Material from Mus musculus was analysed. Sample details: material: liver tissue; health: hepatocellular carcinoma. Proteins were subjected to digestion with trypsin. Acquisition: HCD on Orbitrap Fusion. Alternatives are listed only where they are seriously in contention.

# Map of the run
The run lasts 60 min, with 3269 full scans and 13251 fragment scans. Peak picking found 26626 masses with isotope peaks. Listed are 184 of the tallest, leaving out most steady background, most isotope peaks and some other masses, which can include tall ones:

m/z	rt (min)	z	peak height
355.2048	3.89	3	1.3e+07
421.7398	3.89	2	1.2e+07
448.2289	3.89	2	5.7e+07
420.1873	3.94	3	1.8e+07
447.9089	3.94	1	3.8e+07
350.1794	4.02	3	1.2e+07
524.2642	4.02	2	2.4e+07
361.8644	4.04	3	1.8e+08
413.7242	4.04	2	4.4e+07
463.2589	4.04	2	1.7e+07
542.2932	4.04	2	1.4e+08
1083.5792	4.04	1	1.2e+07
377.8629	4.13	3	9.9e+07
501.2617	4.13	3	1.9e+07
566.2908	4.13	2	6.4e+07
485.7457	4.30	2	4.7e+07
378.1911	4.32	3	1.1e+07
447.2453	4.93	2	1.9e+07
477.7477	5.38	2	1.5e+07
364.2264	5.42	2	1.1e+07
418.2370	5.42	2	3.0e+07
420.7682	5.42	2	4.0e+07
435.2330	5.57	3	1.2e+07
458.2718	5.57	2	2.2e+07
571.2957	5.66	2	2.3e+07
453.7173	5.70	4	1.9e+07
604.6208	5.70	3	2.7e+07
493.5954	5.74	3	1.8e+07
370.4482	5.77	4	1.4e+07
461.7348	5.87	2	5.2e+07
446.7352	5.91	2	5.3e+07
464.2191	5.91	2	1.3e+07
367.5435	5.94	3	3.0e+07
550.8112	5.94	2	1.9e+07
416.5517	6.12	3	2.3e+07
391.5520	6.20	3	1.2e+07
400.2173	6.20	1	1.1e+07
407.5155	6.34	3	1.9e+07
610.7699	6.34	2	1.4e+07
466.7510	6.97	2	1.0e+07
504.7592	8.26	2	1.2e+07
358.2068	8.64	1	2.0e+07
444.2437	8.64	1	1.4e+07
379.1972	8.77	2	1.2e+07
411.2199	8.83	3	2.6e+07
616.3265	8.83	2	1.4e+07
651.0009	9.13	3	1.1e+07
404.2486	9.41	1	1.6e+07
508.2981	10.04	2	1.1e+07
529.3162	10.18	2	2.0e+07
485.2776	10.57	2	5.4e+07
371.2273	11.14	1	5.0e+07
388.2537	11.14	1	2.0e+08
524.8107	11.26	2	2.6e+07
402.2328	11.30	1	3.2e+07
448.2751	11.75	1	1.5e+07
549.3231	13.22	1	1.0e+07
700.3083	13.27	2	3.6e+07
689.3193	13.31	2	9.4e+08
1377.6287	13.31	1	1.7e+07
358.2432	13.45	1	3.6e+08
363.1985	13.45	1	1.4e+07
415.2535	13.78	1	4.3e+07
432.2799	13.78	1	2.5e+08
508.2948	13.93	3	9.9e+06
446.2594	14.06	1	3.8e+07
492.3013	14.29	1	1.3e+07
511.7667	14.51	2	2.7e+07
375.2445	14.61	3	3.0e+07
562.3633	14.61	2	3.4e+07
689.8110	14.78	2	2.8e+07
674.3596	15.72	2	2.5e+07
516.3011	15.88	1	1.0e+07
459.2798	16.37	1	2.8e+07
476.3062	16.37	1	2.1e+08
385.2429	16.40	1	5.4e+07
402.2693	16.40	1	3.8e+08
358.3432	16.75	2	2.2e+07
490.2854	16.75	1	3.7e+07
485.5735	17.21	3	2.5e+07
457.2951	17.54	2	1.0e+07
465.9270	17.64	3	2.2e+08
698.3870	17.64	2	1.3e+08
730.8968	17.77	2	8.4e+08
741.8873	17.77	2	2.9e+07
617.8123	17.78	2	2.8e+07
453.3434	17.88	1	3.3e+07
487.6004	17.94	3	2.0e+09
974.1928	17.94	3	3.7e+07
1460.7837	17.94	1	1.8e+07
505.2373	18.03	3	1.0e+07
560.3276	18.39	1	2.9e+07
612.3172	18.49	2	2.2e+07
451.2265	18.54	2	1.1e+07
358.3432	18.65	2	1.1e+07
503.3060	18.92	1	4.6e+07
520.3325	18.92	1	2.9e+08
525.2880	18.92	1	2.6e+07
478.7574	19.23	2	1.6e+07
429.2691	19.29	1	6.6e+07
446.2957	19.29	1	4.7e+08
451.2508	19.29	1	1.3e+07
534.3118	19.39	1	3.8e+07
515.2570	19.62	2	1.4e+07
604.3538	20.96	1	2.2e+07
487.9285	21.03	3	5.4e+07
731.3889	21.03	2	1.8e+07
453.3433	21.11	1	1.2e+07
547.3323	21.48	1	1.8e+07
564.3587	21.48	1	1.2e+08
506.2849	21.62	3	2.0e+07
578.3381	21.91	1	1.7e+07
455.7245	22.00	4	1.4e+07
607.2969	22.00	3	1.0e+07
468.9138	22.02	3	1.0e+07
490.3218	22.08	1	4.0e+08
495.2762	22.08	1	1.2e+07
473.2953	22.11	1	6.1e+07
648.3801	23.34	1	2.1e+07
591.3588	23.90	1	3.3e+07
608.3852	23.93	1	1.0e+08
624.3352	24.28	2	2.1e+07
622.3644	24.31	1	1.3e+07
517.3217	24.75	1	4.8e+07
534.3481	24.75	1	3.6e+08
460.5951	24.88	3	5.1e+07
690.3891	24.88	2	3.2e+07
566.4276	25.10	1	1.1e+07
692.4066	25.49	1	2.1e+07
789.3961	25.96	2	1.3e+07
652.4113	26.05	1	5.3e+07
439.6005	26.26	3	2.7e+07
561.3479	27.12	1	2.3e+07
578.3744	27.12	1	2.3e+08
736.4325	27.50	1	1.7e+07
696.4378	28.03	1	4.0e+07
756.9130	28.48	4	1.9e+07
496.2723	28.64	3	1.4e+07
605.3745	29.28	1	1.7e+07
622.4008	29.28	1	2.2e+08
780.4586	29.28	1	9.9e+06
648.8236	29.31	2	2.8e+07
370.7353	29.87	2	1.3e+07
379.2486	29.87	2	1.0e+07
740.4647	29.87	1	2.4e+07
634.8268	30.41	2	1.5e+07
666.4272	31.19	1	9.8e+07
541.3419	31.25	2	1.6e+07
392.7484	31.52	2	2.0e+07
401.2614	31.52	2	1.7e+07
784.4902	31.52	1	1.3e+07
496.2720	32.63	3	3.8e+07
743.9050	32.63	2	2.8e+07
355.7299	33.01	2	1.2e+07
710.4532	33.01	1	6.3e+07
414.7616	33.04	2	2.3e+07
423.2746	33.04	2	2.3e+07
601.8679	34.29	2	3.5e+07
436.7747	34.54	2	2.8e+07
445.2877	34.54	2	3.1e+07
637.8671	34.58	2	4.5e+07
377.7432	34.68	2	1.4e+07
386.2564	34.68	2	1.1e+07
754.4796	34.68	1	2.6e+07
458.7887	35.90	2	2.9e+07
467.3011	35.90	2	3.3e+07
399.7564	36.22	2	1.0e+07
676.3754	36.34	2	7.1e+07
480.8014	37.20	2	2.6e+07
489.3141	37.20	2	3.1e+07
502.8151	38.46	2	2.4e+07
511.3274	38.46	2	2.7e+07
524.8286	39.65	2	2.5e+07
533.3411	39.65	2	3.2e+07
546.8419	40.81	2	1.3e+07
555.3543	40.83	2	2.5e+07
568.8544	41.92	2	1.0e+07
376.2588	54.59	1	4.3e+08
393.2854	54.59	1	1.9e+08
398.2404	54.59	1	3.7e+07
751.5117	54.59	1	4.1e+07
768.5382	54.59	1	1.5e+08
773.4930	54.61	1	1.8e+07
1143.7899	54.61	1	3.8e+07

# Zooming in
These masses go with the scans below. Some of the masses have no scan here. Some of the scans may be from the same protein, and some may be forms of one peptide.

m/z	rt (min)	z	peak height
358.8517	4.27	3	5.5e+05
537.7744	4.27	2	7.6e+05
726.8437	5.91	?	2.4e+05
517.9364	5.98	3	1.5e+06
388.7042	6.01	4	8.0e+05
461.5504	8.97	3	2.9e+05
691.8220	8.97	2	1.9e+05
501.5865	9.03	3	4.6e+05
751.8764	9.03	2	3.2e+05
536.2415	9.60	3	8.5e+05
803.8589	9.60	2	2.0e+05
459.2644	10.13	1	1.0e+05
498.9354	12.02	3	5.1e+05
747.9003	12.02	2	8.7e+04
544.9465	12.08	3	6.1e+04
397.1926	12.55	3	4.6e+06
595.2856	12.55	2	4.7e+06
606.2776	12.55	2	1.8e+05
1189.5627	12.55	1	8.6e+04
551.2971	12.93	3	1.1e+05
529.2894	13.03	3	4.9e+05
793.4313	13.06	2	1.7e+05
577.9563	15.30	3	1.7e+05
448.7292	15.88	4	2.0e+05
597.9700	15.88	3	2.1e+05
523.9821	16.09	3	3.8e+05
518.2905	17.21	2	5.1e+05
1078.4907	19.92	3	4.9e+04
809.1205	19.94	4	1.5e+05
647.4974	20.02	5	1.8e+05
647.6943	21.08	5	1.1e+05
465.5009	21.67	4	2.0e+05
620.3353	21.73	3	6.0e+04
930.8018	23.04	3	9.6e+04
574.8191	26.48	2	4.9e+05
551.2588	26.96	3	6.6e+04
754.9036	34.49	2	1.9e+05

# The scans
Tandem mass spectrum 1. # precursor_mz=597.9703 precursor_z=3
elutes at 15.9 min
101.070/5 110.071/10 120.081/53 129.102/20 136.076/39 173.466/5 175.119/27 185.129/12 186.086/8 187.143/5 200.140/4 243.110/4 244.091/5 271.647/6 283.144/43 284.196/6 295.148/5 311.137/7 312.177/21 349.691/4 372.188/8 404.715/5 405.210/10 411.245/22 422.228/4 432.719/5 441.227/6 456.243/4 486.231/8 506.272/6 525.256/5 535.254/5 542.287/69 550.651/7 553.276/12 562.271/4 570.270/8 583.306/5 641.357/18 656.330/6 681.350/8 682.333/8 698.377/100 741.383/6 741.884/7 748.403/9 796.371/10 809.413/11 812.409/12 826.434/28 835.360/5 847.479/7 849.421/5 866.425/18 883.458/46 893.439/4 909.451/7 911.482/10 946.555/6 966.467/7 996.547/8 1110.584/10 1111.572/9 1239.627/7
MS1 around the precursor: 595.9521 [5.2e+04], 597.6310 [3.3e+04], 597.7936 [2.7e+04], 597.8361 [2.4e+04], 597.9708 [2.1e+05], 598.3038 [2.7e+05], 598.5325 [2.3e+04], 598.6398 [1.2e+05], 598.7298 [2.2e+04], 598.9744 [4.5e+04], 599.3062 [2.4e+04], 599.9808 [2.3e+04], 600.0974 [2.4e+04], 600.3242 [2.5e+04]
Top hit: FYK[+114.0429]ENLGQGVMVHR
Match confidence: 99%
Protein: Epoxide hydrolase 1 (Ephx1, Q9D379)
Marked peaks: imm. Q (101.070) | imm. H (110.071) | imm. F (120.081) | imm. Y (136.076) | y1 (175.119) | int GQ (186.086) | int GQG (243.110) | int EN (244.091) | y4++ (271.647) | a2 (283.144) | y2-NH3 (295.148) | b2 (311.137) | y2 (312.177) | y6++ (349.691) | int K[+114.0429]E (372.188) | y7-NH3++ (405.210) | y3 (411.245) | int K[+114.0429]EN (486.231) | y4-NH3 (525.256) | int YK[+114.0429]E (535.254) | y4 (542.287) | b3 (553.276) | y5 (641.357) | y6-NH3 (681.350) | y6 (698.377) | y12++ (741.383) | y12++ 13C (741.884) | b5 (796.371) | y7-NH3 (809.413) | y7 (826.434) | y8-NH3 (866.425) | y8 (883.458) | b6 (909.451) | b7 (966.467) | y9 (996.547) | y10 (1110.584) | y11 (1239.627)

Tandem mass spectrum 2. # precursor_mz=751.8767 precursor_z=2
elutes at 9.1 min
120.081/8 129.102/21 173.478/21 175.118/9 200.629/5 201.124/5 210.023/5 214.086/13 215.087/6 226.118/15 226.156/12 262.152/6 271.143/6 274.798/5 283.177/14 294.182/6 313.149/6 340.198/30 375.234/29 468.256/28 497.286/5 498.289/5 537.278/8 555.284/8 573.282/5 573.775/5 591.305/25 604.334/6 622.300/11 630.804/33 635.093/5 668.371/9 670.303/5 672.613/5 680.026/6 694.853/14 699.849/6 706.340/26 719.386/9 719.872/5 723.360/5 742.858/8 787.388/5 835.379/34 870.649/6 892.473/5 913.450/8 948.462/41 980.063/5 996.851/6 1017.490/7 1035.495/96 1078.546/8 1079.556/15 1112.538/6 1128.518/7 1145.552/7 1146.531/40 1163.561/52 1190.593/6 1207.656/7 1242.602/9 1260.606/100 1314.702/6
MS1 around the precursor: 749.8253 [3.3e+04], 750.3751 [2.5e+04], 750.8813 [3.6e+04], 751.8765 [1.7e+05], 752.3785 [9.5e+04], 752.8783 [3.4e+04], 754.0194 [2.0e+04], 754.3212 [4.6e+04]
Top hit: K[+114.0429]PQSLEDTDLSR
Match confidence: 99%
Protein: Monoacylglycerol lipase ABHD2 (Abhd2, Q9QXM0)
Marked peaks: y1 (175.118) | int SL (201.124) | int PQ (226.118) | y2 (262.152) | int PQS (313.149) | b2 (340.198) | y3 (375.234) | b3 (468.256) | b4-H2O (537.278) | b4 (555.284) | y10-H2O++ (573.282) | y10-NH3++ (573.775) | y5 (591.305) | y11-NH3++ (622.300) | y11++ (630.804) | b5 (668.371) | int PQSLED (670.303) | y6 (706.340) | parent-H2O++ (742.858) | y7 (835.379) | y8 (948.462) | y9-H2O (1017.490) | y9 (1035.495) | b9 (1128.518) | y10-H2O (1145.552) | y10-NH3 (1146.531) | y10 (1163.561) | y11-H2O (1242.602) | y11 (1260.606)

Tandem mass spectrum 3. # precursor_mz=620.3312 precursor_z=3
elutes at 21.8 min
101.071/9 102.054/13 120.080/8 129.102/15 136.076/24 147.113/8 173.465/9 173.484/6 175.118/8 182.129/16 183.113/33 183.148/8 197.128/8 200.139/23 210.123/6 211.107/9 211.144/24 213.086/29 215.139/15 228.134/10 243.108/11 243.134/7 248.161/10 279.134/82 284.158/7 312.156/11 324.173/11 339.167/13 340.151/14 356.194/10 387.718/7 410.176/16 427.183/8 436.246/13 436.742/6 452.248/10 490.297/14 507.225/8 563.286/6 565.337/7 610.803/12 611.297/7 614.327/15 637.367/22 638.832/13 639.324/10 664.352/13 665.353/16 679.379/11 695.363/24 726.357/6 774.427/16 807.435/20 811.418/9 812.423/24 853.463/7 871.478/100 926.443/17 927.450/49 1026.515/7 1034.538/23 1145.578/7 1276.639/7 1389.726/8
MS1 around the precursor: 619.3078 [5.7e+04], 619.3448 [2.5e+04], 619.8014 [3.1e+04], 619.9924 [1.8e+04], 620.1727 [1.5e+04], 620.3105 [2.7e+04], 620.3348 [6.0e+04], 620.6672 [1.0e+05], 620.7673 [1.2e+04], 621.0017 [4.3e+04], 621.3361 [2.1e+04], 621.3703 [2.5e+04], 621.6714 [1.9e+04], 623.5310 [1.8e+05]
Top hit: QVEILNQYPHFK[+114.0429]TK
Match confidence: 99%
Protein: Epoxide hydrolase 1 (Ephx1, Q9D379)
Marked peaks: a1 (101.071) | imm. E (102.054) | imm. F (120.080) | y1-H2O (129.102) | imm. Y (136.076) | y1 (147.113) | a2 (200.139) | b2-H2O (210.123) | b2-NH3 (211.107) | int EI-CO (215.139) | b2 (228.134) | int NQ (243.108) | int EI (243.134) | y2 (248.161) | b3-H2O (339.167) | b3-NH3 (340.151) | int LNQ (356.194) | y5++ (387.718) | y6++ (436.246) | b4-H2O (452.248) | y3 (490.297) | b5-H2O (565.337) | parent-H2O+++ (614.327) | y4 (637.367) | y9++ (638.832) | b6-H2O (679.379) | y10++ (695.363) | y5 (774.427) | b7-H2O (807.435) | y6-H2O (853.463) | y6 (871.478) | y7 (1034.538) | y8-NH3 (1145.578) | y9 (1276.639) | y10 (1389.726)

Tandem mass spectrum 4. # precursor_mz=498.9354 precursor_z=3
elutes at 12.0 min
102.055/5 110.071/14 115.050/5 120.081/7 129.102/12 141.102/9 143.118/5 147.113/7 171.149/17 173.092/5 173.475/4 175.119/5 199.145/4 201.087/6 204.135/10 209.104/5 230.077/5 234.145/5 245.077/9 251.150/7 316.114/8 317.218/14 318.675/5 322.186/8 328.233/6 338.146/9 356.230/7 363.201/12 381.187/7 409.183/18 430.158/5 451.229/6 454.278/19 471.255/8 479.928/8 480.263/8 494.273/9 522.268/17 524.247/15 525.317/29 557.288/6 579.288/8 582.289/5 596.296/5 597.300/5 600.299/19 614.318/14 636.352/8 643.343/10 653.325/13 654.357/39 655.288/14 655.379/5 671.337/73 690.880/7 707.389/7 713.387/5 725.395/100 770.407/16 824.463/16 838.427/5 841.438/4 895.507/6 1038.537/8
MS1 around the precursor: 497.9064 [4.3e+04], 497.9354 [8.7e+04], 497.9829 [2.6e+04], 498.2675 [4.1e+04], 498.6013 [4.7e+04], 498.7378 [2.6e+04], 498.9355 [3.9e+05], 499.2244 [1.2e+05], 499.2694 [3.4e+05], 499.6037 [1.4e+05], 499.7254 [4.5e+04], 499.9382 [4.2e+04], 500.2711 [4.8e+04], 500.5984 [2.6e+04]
Top hit: K[+114.0429]LDEAVAEAHLGK
Match confidence: 99%
Protein: Adenosylhomocysteinase (Ahcy, P50247)
Marked peaks: imm. E (102.055) | imm. H (110.071) | y1-H2O (129.102) | y1 (147.113) | int EA-CO (173.092) | int EA (201.087) | y2 (204.135) | int AH (209.104) | int DE (245.077) | int HL (251.150) | int DEA (316.114) | y3 (317.218) | y6-H2O++ (318.675) | int AHL (322.186) | a2 (328.233) | int EAH (338.146) | b2 (356.230) | y7++ (363.201) | int AEAH (409.183) | int EAHL (451.229) | y4 (454.278) | b3 (471.255) | y5 (525.317) | b4-H2O (582.289) | b4 (600.299) | y6-H2O (636.352) | a5 (643.343) | b5-H2O (653.325) | y6 (654.357) | b5 (671.337) | y7-H2O (707.389) | y7 (725.395) | b6 (770.407) | y8 (824.463) | b7 (841.438) | y9 (895.507)

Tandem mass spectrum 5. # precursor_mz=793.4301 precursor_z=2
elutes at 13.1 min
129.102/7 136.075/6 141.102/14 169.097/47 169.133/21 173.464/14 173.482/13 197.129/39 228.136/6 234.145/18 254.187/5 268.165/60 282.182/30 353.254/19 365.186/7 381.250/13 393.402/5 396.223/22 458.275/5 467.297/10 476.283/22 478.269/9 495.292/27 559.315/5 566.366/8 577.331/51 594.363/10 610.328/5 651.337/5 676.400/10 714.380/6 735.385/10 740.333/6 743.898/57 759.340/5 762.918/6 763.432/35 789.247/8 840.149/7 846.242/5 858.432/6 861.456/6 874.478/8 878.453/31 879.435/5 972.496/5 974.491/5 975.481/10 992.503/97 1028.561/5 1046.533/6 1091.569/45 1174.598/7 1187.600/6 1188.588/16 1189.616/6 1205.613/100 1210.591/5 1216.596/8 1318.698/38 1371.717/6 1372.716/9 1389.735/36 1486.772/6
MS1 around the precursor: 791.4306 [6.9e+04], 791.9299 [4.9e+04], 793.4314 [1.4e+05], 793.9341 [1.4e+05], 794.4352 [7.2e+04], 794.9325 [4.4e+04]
Top hit: VPAINVNDSVTK[+114.0429]SK
Match confidence: 99%
Protein: Adenosylhomocysteinase (Ahcy, P50247)
Marked peaks: y1-H2O (129.102) | int PA-CO (141.102) | int PA (169.097) | a2 (169.133) | b2 (197.129) | int IN (228.136) | y2 (234.145) | b3 (268.165) | int PAI (282.182) | a4 (353.254) | b4 (381.250) | int PAIN (396.223) | y3-H2O (458.275) | a5 (467.297) | y3 (476.283) | b5-NH3 (478.269) | b5 (495.292) | y4-H2O (559.315) | a6 (566.366) | y4 (577.331) | b6 (594.363) | y11-NH3++ (651.337) | y5 (676.400) | y13-NH3++ (735.385) | y13++ (743.898) | y6 (763.432) | y7 (878.453) | y8-H2O (974.491) | y8-NH3 (975.481) | y8 (992.503) | y9 (1091.569) | y10-H2O (1187.600) | y10-NH3 (1188.588) | y10 (1205.613) | y11 (1318.698) | y12-H2O (1371.717) | y12-NH3 (1372.716) | y12 (1389.735)

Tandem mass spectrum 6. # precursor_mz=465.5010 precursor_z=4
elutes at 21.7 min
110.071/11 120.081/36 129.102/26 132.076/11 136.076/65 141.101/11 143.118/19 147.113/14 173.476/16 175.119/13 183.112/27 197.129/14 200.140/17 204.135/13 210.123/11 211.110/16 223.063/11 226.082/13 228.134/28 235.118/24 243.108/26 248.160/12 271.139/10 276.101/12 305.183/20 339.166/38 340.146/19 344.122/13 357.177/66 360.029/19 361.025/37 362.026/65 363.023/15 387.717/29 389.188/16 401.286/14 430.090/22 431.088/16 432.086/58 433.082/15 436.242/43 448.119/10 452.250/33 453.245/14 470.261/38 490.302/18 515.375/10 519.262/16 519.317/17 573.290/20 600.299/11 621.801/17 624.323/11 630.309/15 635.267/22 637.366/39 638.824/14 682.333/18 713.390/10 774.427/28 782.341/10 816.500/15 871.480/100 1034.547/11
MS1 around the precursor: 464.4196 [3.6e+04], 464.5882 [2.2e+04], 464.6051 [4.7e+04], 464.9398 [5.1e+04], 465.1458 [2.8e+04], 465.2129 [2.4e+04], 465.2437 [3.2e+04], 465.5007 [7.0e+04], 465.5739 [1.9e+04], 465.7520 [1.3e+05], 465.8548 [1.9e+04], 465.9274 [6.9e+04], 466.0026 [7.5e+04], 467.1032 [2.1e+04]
Same neutral mass as scan 3, at another charge and at about the same time. The peaks in common include that scan's y3, y4, y5, y5++, y6, y6++, y7 and y9++.
Top hit: QVEILNQYPHFK[+114.0429]TK
Match confidence: 99%
Protein: Epoxide hydrolase 1 (Ephx1, Q9D379)
Marked peaks: imm. H (110.071) | imm. F (120.081) | y1-H2O (129.102) | imm. Y (136.076) | y1 (147.113) | a2 (200.140) | b2-H2O (210.123) | b2-NH3 (211.110) | b2 (228.134) | int PH (235.118) | int NQ (243.108) | y2 (248.160) | b3-H2O (339.166) | b3-NH3 (340.146) | b3 (357.177) | y5++ (387.717) | y6++ (436.242) | b4-H2O (452.250) | b4 (470.261) | y3 (490.302) | y8-NH3++ (573.290) | int PHFK[+114.0429] (624.323) | y9-NH3++ (630.309) | y4 (637.366) | y9++ (638.824) | y5 (774.427) | y6 (871.480) | y7 (1034.547)

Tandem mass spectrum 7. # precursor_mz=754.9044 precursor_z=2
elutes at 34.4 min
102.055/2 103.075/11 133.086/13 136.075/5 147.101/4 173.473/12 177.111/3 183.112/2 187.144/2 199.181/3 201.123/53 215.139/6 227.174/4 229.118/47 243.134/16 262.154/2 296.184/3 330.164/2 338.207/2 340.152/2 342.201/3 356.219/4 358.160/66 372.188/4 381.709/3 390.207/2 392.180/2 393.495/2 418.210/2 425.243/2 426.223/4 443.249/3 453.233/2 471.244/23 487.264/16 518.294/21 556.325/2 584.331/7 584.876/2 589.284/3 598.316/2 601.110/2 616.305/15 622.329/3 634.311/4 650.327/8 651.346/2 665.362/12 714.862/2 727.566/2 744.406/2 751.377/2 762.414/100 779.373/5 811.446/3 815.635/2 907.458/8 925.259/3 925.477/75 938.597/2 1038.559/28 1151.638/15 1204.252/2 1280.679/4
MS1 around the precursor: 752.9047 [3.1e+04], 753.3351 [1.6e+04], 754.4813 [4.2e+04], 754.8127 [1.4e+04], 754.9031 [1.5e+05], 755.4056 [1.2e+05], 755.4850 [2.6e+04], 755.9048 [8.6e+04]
Top hit: DLELLYPFKEK[+114.0429]
Match confidence: 55%
Close rivals: DLELLYPFK[+114.0429]EK (prob. 45%)
The peaks do not settle the modification site.
Protein: Epoxide hydrolase 1 (Ephx1, Q9D379)
Marked peaks, assuming the first: imm. E (102.055) | imm. Y (136.075) | int LL-CO (199.181) | a2 (201.123) | int LE-CO (215.139) | int LL (227.174) | b2 (229.118) | int LE (243.134) | a3 (330.164) | int LEL-H2O (338.207) | b3-H2O (340.152) | int LEL (356.219) | b3 (358.160) | y2-H2O (372.188) | y5++ (381.709) | a4 (443.249) | b4-H2O (453.233) | b4 (471.244) | y3 (518.294) | b5 (584.331) | y4 (665.362) | y5-H2O (744.406) | y5 (762.414) | y6-H2O (907.458) | y6 (925.477) | y7 (1038.559) | y8 (1151.638) | y9 (1280.679)

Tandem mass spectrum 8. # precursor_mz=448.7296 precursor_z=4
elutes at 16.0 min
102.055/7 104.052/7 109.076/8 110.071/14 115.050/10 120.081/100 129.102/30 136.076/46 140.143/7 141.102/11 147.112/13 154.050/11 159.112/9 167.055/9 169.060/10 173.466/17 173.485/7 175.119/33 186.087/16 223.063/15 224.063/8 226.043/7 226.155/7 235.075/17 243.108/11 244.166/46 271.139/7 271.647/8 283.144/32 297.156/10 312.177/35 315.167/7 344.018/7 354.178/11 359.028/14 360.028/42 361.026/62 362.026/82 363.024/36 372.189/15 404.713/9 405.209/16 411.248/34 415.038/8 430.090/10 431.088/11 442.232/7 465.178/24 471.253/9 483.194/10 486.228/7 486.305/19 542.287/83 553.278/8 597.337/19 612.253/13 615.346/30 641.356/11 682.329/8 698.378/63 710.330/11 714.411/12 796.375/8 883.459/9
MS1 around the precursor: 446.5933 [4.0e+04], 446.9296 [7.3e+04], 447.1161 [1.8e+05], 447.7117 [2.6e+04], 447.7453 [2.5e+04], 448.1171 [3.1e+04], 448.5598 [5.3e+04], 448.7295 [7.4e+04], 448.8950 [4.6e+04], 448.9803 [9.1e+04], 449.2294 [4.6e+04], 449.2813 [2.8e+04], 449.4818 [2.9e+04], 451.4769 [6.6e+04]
The same neutral mass as scan 1, in a different charge state and at about the same time. Recurring here: scan 1's y1, y2, y3, y4, y4++, y5, y6 and y8.
Top hit: FYK[+114.0429]ENLGQGVMVHR
Match confidence: 99%
Protein: Epoxide hydrolase 1 (Ephx1, Q9D379)
Marked peaks: imm. E (102.055) | imm. M (104.052) | imm. H (110.071) | imm. F (120.081) | imm. Y (136.076) | y1 (175.119) | int GQ (186.087) | int GQG (243.108) | y4++ (271.647) | a2 (283.144) | y2 (312.177) | int K[+114.0429]E-H2O (354.178) | int K[+114.0429]E (372.189) | y7-NH3++ (405.209) | y3 (411.248) | y8++ (442.232) | int K[+114.0429]EN (486.228) | y4 (542.287) | b3 (553.278) | y5 (641.356) | y6 (698.378) | y8 (883.459)

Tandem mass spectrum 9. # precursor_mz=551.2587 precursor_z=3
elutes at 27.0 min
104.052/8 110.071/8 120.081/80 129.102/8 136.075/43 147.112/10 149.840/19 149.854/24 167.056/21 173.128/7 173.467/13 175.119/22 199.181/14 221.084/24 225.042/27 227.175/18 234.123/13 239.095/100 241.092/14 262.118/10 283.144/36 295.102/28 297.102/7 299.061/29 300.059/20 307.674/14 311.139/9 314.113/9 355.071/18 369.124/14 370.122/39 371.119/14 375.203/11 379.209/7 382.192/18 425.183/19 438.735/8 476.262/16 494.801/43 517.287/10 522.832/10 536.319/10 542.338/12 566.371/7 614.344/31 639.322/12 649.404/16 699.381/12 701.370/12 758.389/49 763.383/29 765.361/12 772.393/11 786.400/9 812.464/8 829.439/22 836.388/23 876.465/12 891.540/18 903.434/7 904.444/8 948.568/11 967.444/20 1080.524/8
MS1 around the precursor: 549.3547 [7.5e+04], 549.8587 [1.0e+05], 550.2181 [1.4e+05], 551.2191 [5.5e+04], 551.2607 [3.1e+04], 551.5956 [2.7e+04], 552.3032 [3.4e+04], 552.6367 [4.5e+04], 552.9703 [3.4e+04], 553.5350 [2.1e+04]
Top hit: FYNFLMADNM[+15.9949]K[+114.0429]K
Match confidence: 95%
Protein: Monoacylglycerol lipase ABHD2 (Abhd2, Q9QXM0)
Marked peaks: imm. M (104.052) | imm. F (120.081) | y1-H2O (129.102) | imm. Y (136.075) | y1 (147.112) | a2 (283.144) | b2 (311.139) | int NFL (375.203) | b3 (425.183) | y5 (765.361) | y6-CH4SO (772.393) | y6 (836.388) | y7-CH4SO (903.434) | y7 (967.444) | y8 (1080.524)

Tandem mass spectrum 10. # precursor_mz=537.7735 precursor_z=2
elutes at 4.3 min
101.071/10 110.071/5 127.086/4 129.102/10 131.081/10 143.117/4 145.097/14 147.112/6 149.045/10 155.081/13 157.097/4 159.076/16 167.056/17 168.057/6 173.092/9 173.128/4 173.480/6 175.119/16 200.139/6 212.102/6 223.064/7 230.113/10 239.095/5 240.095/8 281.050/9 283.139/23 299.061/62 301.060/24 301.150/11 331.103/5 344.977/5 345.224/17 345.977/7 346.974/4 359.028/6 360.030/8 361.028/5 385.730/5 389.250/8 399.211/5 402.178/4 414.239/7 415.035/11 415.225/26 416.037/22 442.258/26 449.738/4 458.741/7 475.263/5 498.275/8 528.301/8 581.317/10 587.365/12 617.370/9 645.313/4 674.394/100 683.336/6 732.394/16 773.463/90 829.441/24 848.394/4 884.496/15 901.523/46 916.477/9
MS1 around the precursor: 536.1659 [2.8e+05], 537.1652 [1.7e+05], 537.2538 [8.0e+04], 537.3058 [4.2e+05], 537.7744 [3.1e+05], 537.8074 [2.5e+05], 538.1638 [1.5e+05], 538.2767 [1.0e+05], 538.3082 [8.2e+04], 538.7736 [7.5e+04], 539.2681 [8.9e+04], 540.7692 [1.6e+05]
Top hit: SASPDDIK[+114.0429]K
Match confidence: 98%
Protein: DnaJ homolog subfamily B member 2 (Dnajb2, Q9QYI5)
Marked peaks: y1-H2O (129.102) | a2 (131.081) | y1 (147.112) | b2 (159.076) | y2 (389.250) | y6++ (415.225) | y7-H2O++ (449.738) | y7++ (458.741) | y4 (617.370) | y5 (732.394) | y6 (829.441) | y7 (916.477)

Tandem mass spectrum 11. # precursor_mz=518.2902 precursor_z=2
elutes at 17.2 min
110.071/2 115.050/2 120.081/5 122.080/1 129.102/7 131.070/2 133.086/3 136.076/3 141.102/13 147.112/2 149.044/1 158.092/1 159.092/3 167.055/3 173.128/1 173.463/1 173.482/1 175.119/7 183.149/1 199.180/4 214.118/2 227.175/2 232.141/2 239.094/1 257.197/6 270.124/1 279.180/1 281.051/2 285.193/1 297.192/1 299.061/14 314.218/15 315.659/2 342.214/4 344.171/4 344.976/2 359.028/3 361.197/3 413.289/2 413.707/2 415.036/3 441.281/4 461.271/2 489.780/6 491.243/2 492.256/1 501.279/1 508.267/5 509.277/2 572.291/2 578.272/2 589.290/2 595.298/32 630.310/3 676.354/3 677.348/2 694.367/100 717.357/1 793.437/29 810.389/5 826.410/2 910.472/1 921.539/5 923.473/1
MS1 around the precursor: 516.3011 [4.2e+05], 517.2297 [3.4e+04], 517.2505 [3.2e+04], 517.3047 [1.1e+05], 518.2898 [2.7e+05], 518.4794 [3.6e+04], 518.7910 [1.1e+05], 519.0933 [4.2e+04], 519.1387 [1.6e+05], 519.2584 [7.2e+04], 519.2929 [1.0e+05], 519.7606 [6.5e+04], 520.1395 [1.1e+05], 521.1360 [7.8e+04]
Top hit: K[+114.0429]VVSFWR
Match confidence: 99%
Protein: Epoxide hydrolase 1 (Ephx1, Q9D379)
Marked peaks: imm. F (120.081) | y1-NH3 (158.092) | imm. W (159.092) | y1 (175.119) | a2 (314.218) | b2 (342.214) | y2-NH3 (344.171) | y2 (361.197) | a3 (413.289) | b3 (441.281) | y3-NH3 (491.243) | y3 (508.267) | y4-NH3 (578.272) | y4 (595.298) | y5-H2O (676.354) | y5 (694.367) | y6 (793.437)

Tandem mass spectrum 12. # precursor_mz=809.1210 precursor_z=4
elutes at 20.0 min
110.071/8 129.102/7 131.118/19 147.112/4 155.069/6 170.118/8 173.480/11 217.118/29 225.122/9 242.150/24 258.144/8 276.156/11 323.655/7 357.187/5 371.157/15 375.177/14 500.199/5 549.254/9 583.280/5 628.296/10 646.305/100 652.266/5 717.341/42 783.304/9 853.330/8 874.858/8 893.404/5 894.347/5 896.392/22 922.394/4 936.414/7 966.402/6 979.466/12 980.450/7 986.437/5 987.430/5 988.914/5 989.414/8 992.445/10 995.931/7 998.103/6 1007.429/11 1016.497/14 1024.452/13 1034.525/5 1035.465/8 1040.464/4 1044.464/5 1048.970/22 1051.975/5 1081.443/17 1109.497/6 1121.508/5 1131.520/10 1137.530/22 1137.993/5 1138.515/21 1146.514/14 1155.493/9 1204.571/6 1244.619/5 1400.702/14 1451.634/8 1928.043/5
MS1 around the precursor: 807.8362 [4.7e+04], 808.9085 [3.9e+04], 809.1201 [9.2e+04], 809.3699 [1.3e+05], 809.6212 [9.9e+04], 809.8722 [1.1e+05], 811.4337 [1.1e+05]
Top hit: LQNGDLDHMIPQHC[+57.0215]NSELDGK[+114.0429]APGTDEK
Match confidence: 99%
Protein: Metal cation symporter ZIP14 (Slc39a14, Q75N73)
Marked peaks: imm. H (110.071) | y1-H2O (129.102) | y1 (147.112) | b2-NH3 (225.122) | b2 (242.150) | y2-H2O (258.144) | y2 (276.156) | y6++ (323.655) | int PGTD (371.157) | int PGTDE (500.199) | y5 (549.254) | y6-H2O (628.296) | y6 (646.305) | y7 (717.341) | b8 (893.404) | b16-NH3++ (922.394) | y16++ (936.414) | b17-H2O++ (986.437) | y26+++ (998.103) | b9-NH3 (1007.429) | y9 (1016.497) | b9 (1024.452) | y18-NH3++ (1040.464) | y18++ (1048.970) | b18++ (1051.975) | b19++ (1109.497) | y10 (1131.520) | b10 (1137.530) | b20++ (1137.993) | y11 (1244.619)

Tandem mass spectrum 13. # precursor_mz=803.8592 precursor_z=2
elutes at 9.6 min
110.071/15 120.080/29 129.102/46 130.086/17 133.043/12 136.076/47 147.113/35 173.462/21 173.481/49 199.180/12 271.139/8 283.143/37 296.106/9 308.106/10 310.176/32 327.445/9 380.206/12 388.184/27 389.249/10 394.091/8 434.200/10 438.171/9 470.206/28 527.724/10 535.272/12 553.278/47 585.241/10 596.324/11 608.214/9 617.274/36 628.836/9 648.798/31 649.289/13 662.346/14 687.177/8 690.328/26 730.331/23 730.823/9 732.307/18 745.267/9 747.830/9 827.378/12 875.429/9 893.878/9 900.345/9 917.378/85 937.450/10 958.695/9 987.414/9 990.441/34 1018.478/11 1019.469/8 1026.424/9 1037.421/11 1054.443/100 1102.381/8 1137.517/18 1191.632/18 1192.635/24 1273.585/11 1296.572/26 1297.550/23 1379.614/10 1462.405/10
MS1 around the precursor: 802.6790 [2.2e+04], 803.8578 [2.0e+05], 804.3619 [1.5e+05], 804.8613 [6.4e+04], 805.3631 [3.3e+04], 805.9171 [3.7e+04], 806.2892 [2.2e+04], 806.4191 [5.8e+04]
Top hit: FYK[+114.0429]HNADFC[+57.0215]YK
Match confidence: 99%
Protein: Sorbitol dehydrogenase (Sord, Q64442)
Marked peaks: imm. H (110.071) | imm. F (120.080) | y1-H2O (129.102) | y1-NH3 (130.086) | imm. C(cam) (133.043) | imm. Y (136.076) | y1 (147.113) | a2 (283.143) | int FC[+57.0215] (308.106) | y2 (310.176) | int K[+114.0429]H (380.206) | int HNAD (438.171) | y3 (470.206) | y8++ (527.724) | b3-H2O (535.272) | b3 (553.278) | y4 (617.274) | y9++ (648.798) | b4 (690.328) | y10++ (730.331) | y5 (732.307) | b6 (875.429) | y7-NH3 (900.345) | y7 (917.378) | b7 (990.441) | y8-NH3 (1037.421) | y8 (1054.443) | b8 (1137.517) | y9 (1296.572) | b9 (1297.550)

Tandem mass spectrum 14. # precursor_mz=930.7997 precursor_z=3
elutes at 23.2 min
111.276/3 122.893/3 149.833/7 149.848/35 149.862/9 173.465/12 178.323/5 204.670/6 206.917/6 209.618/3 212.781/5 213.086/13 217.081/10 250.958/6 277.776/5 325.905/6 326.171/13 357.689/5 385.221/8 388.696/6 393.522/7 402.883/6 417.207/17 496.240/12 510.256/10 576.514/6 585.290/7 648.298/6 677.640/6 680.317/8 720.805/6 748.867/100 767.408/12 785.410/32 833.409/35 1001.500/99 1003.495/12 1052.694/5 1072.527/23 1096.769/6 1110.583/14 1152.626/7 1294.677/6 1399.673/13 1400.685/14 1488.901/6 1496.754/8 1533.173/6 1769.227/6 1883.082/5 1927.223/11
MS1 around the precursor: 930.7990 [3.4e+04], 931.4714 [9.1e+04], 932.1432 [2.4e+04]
Top hit: AK[+114.0429]AAETVPDLPSPPTEAPAPASNTSTR
Match confidence: 90%
Protein: TOM1-like protein 2 (Tom1l2, Q5SRX1)
Marked peaks: int PD (213.086) | int PDL (326.171) | b3 (385.221) | y8++ (417.207) | int PPTEA (496.240) | int PDLPS (510.256) | b5 (585.290) | y6-NH3 (648.298) | y15++ (748.867) | b7-H2O (767.408) | b7 (785.410) | y8 (833.409) | y10 (1001.500) | y20++ (1003.495) | y11 (1072.527) | b10 (1110.583) | b12 (1294.677) | y14 (1399.673) | y14 13C (1400.685) | y15 (1496.754)

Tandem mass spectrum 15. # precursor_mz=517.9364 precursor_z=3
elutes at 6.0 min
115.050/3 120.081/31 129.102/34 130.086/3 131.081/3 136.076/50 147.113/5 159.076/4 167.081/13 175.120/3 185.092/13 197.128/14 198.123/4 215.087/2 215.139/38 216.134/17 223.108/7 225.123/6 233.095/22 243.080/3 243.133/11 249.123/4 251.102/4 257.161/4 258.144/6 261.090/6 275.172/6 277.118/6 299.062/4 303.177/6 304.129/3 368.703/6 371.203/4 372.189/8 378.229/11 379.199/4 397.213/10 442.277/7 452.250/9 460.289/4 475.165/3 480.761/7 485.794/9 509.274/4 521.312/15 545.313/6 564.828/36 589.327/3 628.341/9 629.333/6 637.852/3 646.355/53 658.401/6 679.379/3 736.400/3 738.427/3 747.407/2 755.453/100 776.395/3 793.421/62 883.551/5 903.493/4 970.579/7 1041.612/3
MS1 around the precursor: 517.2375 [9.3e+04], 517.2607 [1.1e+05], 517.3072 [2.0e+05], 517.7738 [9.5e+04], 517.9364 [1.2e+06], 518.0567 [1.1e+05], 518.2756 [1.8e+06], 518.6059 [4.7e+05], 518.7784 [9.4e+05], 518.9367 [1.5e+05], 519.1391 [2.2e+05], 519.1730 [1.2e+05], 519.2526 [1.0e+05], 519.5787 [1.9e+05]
Top hit: EMYSASKPLK[+114.0429]GAR
Match confidence: 99%
Protein: Adenosylhomocysteinase (Ahcy, P50247)
Marked peaks: int SA-CO (131.081) | imm. Y (136.076) | int SA (159.076) | y1 (175.120) | int SK-H2O (198.123) | int SK (216.134) | int YS-CO (223.108) | a2 (233.095) | b2-H2O (243.080) | int YS (251.102) | b2 (261.090) | y3 (303.177) | int K[+114.0429]GA (371.203) | y6++ (378.229) | y7++ (442.277) | y8++ (485.794) | y9++ (521.312) | y4 (545.313) | y10++ (564.828) | y11-NH3++ (637.852) | y11++ (646.355) | y5 (658.401) | y6-NH3 (738.427) | y6 (755.453) | y7 (883.551) | y8 (970.579) | y9 (1041.612)

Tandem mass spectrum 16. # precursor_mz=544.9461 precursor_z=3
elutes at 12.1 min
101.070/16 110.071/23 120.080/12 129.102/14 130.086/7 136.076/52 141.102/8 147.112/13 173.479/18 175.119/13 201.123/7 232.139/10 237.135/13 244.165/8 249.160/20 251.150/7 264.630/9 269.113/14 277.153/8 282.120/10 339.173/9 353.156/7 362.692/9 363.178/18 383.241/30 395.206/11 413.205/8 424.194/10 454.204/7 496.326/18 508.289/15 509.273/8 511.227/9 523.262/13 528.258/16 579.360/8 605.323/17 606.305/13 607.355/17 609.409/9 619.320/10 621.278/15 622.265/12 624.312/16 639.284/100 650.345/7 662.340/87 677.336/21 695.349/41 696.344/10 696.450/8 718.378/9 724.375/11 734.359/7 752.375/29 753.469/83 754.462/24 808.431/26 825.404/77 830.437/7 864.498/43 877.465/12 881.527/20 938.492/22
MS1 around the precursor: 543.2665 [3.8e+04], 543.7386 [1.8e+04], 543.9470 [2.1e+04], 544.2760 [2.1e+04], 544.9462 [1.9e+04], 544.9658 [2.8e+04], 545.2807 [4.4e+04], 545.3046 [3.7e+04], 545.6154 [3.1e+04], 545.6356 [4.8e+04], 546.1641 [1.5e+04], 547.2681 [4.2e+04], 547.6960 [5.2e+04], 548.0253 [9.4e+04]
Top hit: SGHIQTALYGK[+114.0429]MGR
Match confidence: 99%
Protein: Monoacylglycerol lipase ABHD2 (Abhd2, Q9QXM0)
Marked peaks: imm. Q (101.070) | imm. H (110.071) | imm. Y (136.076) | y1 (175.119) | y2 (232.139) | b3 (282.120) | b7-H2O++ (339.173) | y3 (363.178) | b4 (395.206) | y6++ (413.205) | b5 (523.262) | y4 (605.323) | b6-H2O (606.305) | b6 (624.312) | y5 (662.340) | b7-H2O (677.336) | b7 (695.349) | b8 (808.431) | y6 (825.404) | y7 (938.492)

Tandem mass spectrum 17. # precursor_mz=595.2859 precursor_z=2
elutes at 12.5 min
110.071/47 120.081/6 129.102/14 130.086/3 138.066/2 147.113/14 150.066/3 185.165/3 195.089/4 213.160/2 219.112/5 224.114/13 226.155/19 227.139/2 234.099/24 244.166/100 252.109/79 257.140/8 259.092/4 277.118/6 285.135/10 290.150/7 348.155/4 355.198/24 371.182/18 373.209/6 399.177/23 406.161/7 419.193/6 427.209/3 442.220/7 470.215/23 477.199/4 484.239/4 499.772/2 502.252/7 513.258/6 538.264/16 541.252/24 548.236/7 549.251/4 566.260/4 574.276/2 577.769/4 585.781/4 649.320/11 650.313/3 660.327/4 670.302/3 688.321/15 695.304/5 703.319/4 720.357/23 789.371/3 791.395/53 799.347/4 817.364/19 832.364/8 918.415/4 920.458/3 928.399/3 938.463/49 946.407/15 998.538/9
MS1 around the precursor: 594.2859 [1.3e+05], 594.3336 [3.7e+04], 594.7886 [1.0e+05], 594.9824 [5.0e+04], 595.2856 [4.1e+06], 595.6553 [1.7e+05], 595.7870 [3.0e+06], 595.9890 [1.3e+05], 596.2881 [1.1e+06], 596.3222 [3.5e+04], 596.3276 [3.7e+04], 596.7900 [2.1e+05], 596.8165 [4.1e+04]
Top hit: GGHFAAFEEPK
Match confidence: 99%
Protein: Epoxide hydrolase 1 (Ephx1, Q9D379)
Marked peaks: imm. H (110.071) | imm. F (120.081) | y1-H2O (129.102) | y1-NH3 (130.086) | y1 (147.113) | int GH (195.089) | int FA (219.112) | a3 (224.114) | y2-H2O (226.155) | y2-NH3 (227.139) | b3-H2O (234.099) | y2 (244.166) | b3 (252.109) | int HF-CO (257.140) | int EE (259.092) | int FE (277.118) | int HF (285.135) | int FAA (290.150) | int AFE (348.155) | y3-H2O (355.198) | a4 (371.182) | y3 (373.209) | b4 (399.177) | int FEE (406.161) | int AAFE (419.193) | int HFAA (427.209) | a5 (442.220) | b5 (470.215) | int AFEE (477.199) | y4-H2O (484.239) | y4 (502.252) | a6 (513.258) | y9++ (538.264) | b6 (541.252) | y5 (649.320) | a7 (660.327) | b7 (688.321) | y6 (720.357) | a8 (789.371) | y7 (791.395) | b8-H2O (799.347) | b8 (817.364) | a9 (918.415) | y8-H2O (920.458) | b9-H2O (928.399) | y8 (938.463) | b9 (946.407)

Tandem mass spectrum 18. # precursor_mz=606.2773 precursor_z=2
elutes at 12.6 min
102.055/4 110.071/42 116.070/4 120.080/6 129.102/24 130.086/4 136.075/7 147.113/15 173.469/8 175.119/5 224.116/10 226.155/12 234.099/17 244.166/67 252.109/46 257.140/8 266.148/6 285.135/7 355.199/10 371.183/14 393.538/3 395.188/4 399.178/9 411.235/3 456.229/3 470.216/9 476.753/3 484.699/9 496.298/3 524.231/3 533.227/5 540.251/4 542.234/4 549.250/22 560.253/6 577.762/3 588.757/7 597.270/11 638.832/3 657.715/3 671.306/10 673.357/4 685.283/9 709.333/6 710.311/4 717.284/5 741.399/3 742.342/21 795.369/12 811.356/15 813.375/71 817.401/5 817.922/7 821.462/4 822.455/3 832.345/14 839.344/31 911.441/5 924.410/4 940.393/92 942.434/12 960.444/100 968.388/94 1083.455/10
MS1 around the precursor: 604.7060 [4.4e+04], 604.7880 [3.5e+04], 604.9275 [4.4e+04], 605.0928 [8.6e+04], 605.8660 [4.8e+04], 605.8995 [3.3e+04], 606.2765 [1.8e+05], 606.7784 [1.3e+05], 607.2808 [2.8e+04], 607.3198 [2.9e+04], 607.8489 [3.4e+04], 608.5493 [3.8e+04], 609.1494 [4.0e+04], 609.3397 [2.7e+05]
Compared with scan 17, the neutral mass is about 21.98 Da heavier. Shared peaks include scan 17's b3, b4, b5, y1 and y2. Moved by the same mass: that scan's b9 to 968.388, y3 to 395.188, y4 to 524.231, y5 to 671.306, y6 to 742.342.
Top hit: GGHFAAFEEPK and a sodium ion in place of a proton (+21.982 Da), position not fixed by the fragments
Match confidence: 90%
Protein: Epoxide hydrolase 1 (Ephx1, Q9D379)
Marked peaks: imm. E (102.055) | imm. H (110.071) | imm. F (120.080) | y1-H2O (129.102) | y1-NH3 (130.086) | y1 (147.113) | a3 (224.116) | y2-H2O (226.155) | b3-H2O (234.099) | y2 (244.166) | b3 (252.109) | int HF-CO (257.140) | int HF (285.135) | a4 (371.183) | y3 (395.188) | b4 (399.178) | b5 (470.216) | b9++ (484.699) | y4 (524.231) | b10++ (533.227) | y9-H2O++ (540.251) | y9++ (549.250) | y10++ (577.762) | parent-H2O++ (597.270) | y5 (671.306) | y6 (742.342) | y7-H2O (795.369) | y7 (813.375) | a9 (940.393) | y8-H2O (942.434) | y8 (960.444) | b9 (968.388)

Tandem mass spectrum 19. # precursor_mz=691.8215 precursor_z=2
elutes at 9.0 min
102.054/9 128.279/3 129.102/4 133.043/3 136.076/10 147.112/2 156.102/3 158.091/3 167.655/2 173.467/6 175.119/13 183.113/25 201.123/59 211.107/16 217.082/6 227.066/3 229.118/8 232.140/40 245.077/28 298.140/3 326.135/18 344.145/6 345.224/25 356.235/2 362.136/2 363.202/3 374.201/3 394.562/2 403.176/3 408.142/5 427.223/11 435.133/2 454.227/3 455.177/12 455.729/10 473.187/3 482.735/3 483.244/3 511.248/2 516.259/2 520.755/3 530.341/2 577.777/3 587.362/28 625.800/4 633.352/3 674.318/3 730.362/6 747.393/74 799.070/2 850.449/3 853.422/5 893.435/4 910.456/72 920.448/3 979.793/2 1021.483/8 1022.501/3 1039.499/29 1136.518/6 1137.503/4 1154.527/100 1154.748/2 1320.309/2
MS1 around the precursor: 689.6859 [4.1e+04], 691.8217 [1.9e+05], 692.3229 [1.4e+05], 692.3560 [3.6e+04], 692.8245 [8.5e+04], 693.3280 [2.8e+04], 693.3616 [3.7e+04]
Top hit: EVDEYC[+57.0215]K[+114.0429]IGR
Match confidence: 99%
Protein: Sorbitol dehydrogenase (Sord, Q64442)
Marked peaks: a1 (102.054) | imm. C(cam) (133.043) | imm. Y (136.076) | y1-NH3 (158.091) | y1 (175.119) | a2 (201.123) | b2-H2O (211.107) | int DE-CO (217.082) | int DE-H2O (227.066) | b2 (229.118) | y2 (232.140) | int DE (245.077) | b3-H2O (326.135) | b3 (344.145) | y3 (345.224) | y5++ (374.201) | int C[+57.0215]K[+114.0429] (403.176) | int DEY (408.142) | b4-H2O (455.177) | y6++ (455.729) | b4 (473.187) | y7-H2O++ (511.248) | int C[+57.0215]K[+114.0429]I (516.259) | y4 (587.362) | y5-NH3 (730.362) | y5 (747.393) | y6-NH3 (893.435) | y6 (910.456) | y7-H2O (1021.483) | y7 (1039.499) | y8-H2O (1136.518) | y8-NH3 (1137.503) | y8 (1154.527)

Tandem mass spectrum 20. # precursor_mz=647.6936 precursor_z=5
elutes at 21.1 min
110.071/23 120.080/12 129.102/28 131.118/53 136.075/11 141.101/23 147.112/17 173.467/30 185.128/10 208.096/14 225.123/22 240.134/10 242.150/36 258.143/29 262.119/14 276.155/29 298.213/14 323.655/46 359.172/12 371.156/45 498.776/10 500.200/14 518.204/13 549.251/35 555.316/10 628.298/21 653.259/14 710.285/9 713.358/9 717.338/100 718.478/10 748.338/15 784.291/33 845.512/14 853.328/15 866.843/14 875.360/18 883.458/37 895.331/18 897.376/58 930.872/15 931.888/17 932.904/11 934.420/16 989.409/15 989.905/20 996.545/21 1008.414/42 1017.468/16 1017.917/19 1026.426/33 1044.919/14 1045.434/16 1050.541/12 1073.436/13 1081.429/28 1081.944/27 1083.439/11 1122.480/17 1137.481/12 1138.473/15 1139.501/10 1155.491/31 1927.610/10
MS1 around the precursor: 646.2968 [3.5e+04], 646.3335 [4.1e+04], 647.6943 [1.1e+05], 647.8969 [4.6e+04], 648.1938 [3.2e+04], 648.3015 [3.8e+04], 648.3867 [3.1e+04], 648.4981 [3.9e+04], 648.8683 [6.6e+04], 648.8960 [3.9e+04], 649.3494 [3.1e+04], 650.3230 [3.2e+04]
Relative to scan 12, this peptide measures about 0.98 Da heavier. Recurring here: that scan's b2, y1, y2, y5, y6++ and y7. Moved by the same mass, divided by the ion's charge: scan 12's b20++ to 1138.473.
Top hit: LQN[+0.9840]GDLDHMIPQHC[+57.0215]NSELDGK[+114.0429]APGTDEK
Match confidence: 70%
Close rivals: LQNGDLDHMIPQHC[+57.0215]N[+0.9840]SELDGK[+114.0429]APGTDEK (prob. 15%); other (prob. 15%)
Protein: Metal cation symporter ZIP14 (Slc39a14, Q75N73)
Marked peaks, assuming the first: imm. H (110.071) | y1-H2O (129.102) | y1 (147.112) | b2-NH3 (225.123) | b2 (242.150) | y2-H2O (258.143) | y2 (276.155) | y6++ (323.655) | y7++ (359.172) | int PGTD (371.156) | int PGTDE (500.200) | y5 (549.251) | y6-H2O (628.298) | y7 (717.338) | b9-NH3 (1008.414) | b20++ (1138.473)

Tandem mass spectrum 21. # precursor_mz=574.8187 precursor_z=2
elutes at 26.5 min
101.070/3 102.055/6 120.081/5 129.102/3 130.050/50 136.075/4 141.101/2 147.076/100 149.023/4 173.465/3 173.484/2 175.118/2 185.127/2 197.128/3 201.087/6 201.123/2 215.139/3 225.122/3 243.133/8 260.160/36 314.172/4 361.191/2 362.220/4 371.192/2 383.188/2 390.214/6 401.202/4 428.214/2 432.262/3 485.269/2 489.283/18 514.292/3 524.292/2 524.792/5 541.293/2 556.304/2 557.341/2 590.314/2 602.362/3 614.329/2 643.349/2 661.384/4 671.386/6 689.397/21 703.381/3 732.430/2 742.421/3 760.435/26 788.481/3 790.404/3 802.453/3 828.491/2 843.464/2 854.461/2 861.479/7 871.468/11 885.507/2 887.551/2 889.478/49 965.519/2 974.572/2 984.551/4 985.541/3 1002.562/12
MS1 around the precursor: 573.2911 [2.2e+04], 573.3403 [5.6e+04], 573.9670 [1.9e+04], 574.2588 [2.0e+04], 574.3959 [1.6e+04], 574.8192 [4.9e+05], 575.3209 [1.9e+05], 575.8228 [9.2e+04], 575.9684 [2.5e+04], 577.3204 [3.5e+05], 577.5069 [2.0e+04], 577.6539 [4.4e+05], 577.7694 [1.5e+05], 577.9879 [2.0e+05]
Top hit: K[+114.0429]FVSLAELQ
Match confidence: 99%
Protein: Epoxide hydrolase 1 (Ephx1, Q9D379)
Marked peaks: imm. Q (101.070) | imm. E (102.055) | imm. F (120.081) | y1-NH3 (130.050) | y1 (147.076) | int LA (185.127) | int AE (201.087) | int SL (201.123) | y2-NH3 (243.133) | y2 (260.160) | int LAE (314.172) | a2 (362.220) | y3-H2O (371.192) | b2 (390.214) | int SLAE (401.202) | b3 (489.283) | b5-H2O (671.386) | b5 (689.397) | b6-H2O (742.421) | b6 (760.435) | a7 (861.479) | b7-H2O (871.468) | b7 (889.478) | a8 (974.572) | b8-H2O (984.551) | b8-NH3 (985.541) | b8 (1002.562)

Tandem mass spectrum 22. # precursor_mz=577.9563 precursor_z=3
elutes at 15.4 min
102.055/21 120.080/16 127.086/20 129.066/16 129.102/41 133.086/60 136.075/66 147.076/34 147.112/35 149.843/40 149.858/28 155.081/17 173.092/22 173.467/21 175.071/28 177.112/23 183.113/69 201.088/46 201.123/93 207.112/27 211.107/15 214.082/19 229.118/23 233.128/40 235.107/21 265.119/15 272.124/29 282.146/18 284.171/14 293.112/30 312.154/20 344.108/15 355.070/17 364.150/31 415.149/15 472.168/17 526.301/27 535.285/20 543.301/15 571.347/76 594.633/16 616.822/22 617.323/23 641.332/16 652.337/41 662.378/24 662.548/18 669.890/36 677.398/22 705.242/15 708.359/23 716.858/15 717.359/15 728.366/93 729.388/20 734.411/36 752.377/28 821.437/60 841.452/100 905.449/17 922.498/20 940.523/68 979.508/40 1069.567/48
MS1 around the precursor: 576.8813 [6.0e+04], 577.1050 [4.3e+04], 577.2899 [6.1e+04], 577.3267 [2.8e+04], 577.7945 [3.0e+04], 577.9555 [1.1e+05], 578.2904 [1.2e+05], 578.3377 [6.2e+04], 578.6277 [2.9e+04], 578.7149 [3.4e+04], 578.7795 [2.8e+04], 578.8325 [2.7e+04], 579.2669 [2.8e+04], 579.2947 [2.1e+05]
Top hit: EVAEAYEVLSDK[+114.0429]HK
Match confidence: 99%
Protein: DnaJ homolog subfamily B member 2 (Dnajb2, Q9QYI5)
Marked peaks: a1 (102.055) | y1-H2O (129.102) | imm. Y (136.075) | y1 (147.112) | a2 (201.123) | b2-H2O (211.107) | b2 (229.118) | int AEA (272.124) | b3-H2O (282.146) | y2 (284.171) | int EAY (364.150) | y3 (526.301) | y8++ (535.285) | y9++ (616.822) | y9++ 13C (617.323) | y4 (641.332) | y10++ (652.337) | y11++ (716.858) | y11++ 13C (717.359) | y5 (728.366) | y12++ (752.377) | y6 (841.452) | y7-H2O (922.498) | y7 (940.523) | y8 (1069.567)

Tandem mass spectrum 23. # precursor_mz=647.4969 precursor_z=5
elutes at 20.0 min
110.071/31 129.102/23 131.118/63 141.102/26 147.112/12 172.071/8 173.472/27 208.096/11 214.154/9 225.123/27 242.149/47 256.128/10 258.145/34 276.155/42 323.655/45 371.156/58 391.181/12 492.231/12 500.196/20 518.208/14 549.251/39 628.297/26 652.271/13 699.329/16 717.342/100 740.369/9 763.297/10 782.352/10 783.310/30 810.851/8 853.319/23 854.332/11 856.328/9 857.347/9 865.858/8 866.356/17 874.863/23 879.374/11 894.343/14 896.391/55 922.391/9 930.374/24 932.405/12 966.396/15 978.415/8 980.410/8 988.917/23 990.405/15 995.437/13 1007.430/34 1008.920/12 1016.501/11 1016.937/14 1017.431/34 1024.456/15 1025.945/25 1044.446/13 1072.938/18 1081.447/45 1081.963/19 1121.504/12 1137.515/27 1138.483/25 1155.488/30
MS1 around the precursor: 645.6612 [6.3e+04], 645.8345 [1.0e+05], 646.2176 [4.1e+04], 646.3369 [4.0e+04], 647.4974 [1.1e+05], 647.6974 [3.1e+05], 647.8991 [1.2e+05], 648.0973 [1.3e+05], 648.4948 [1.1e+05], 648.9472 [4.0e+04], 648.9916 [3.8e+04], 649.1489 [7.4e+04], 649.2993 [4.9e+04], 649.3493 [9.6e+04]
The same neutral mass as scan 12, in a different charge state and at about the same time. Shared peaks include that scan's b2, b9, y1, y2, y5, y6++, y7 and y9.
Top hit: LQNGDLDHMIPQHC[+57.0215]NSELDGK[+114.0429]APGTDEK
Match confidence: 90%
Protein: Metal cation symporter ZIP14 (Slc39a14, Q75N73)
Marked peaks: imm. H (110.071) | y1-H2O (129.102) | y1 (147.112) | a2 (214.154) | b2-NH3 (225.123) | b2 (242.149) | int PGT (256.128) | y2-H2O (258.145) | y2 (276.155) | y6++ (323.655) | int PGTD (371.156) | y3 (391.181) | y4 (492.231) | int PGTDE (500.196) | y5 (549.251) | y6-H2O (628.297) | y7-H2O (699.329) | y7 (717.342) | b16-NH3++ (922.391) | b17++ (995.437) | b9-NH3 (1007.430) | y9 (1016.501) | b9 (1024.456)

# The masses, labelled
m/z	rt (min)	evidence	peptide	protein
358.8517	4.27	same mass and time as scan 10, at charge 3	SASPDDIK[+114.0429]K	Dnajb2
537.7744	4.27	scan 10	SASPDDIK[+114.0429]K	Dnajb2
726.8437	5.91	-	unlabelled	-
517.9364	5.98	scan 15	EMYSASKPLK[+114.0429]GAR	Ahcy
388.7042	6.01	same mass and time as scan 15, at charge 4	EMYSASKPLK[+114.0429]GAR	Ahcy
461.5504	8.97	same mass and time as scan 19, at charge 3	EVDEYC[+57.0215]K[+114.0429]IGR	Sord
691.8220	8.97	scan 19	EVDEYC[+57.0215]K[+114.0429]IGR	Sord
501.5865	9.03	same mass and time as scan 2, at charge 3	K[+114.0429]PQSLEDTDLSR	Abhd2
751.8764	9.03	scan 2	K[+114.0429]PQSLEDTDLSR	Abhd2
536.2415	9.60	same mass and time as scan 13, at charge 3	FYK[+114.0429]HNADFC[+57.0215]YK	Sord
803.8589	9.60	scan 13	FYK[+114.0429]HNADFC[+57.0215]YK	Sord
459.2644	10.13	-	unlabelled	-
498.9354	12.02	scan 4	K[+114.0429]LDEAVAEAHLGK	Ahcy
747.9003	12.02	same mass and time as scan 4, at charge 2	K[+114.0429]LDEAVAEAHLGK	Ahcy
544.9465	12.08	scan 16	SGHIQTALYGK[+114.0429]MGR	Abhd2
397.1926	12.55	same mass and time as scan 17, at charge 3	GGHFAAFEEPK	Ephx1
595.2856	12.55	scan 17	GGHFAAFEEPK	Ephx1
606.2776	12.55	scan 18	GGHFAAFEEPK with a sodium ion in place of a proton (+21.982 Da) (unlocalised)	Ephx1
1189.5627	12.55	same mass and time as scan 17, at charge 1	GGHFAAFEEPK	Ephx1
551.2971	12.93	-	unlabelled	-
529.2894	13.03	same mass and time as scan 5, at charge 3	VPAINVNDSVTK[+114.0429]SK	Ahcy
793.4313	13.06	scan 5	VPAINVNDSVTK[+114.0429]SK	Ahcy
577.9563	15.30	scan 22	EVAEAYEVLSDK[+114.0429]HK	Dnajb2
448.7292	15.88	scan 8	FYK[+114.0429]ENLGQGVMVHR	Ephx1
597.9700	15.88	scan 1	FYK[+114.0429]ENLGQGVMVHR	Ephx1
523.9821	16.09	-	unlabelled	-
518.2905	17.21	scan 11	K[+114.0429]VVSFWR	Ephx1
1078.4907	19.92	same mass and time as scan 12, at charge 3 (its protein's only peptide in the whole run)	LQNGDLDHMIPQHC[+57.0215]NSELDGK[+114.0429]APGTDEK	Slc39a14 (rests on one peptide)
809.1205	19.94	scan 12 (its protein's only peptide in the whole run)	LQNGDLDHMIPQHC[+57.0215]NSELDGK[+114.0429]APGTDEK	Slc39a14 (rests on one peptide)
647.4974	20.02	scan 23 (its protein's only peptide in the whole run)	LQNGDLDHMIPQHC[+57.0215]NSELDGK[+114.0429]APGTDEK	Slc39a14 (rests on one peptide)
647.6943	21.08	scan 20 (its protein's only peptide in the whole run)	LQN[+0.9840]GDLDHMIPQHC[+57.0215]NSELDGK[+114.0429]APGTDEK (uncertain)	Slc39a14 (rests on one peptide)
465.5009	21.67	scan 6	QVEILNQYPHFK[+114.0429]TK	Ephx1
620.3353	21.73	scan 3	QVEILNQYPHFK[+114.0429]TK	Ephx1
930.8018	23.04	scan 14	AK[+114.0429]AAETVPDLPSPPTEAPAPASNTSTR	Tom1l2
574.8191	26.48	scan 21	K[+114.0429]FVSLAELQ	Ephx1
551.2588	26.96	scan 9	FYNFLMADNM[+15.9949]K[+114.0429]K	Abhd2
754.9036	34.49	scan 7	DLELLYPFKEK[+114.0429] (site uncertain)	Ephx1

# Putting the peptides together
- Scans 1, 3, 6, 7, 8, 11, 17, 18 and 21: 6 peptides of Epoxide hydrolase 1 (Ephx1, Q9D379). These scans cover residues 92-98, 106-119, 278-288, 373-386, 429-439 and 447-455 of its 455 residues.
- Scans 2, 9 and 16: 3 peptides of Monoacylglycerol lipase ABHD2 (Abhd2, Q9QXM0). These scans cover residues 75-88, 255-266 and 282-293 of its 425 residues.
- Scans 4, 5 and 15: 3 peptides of Adenosylhomocysteinase (Ahcy, P50247). These scans cover residues 37-49, 175-188 and 389-401 of its 432 residues.
- Scans 10 and 22: 2 peptides of DnaJ homolog subfamily B member 2 (Dnajb2, Q9QYI5). These scans cover residues 13-21 and 48-61 of its 324 residues.
- Scans 13 and 19: 2 peptides of Sorbitol dehydrogenase (Sord, Q64442). These scans cover residues 101-110 and 132-142 of its 357 residues.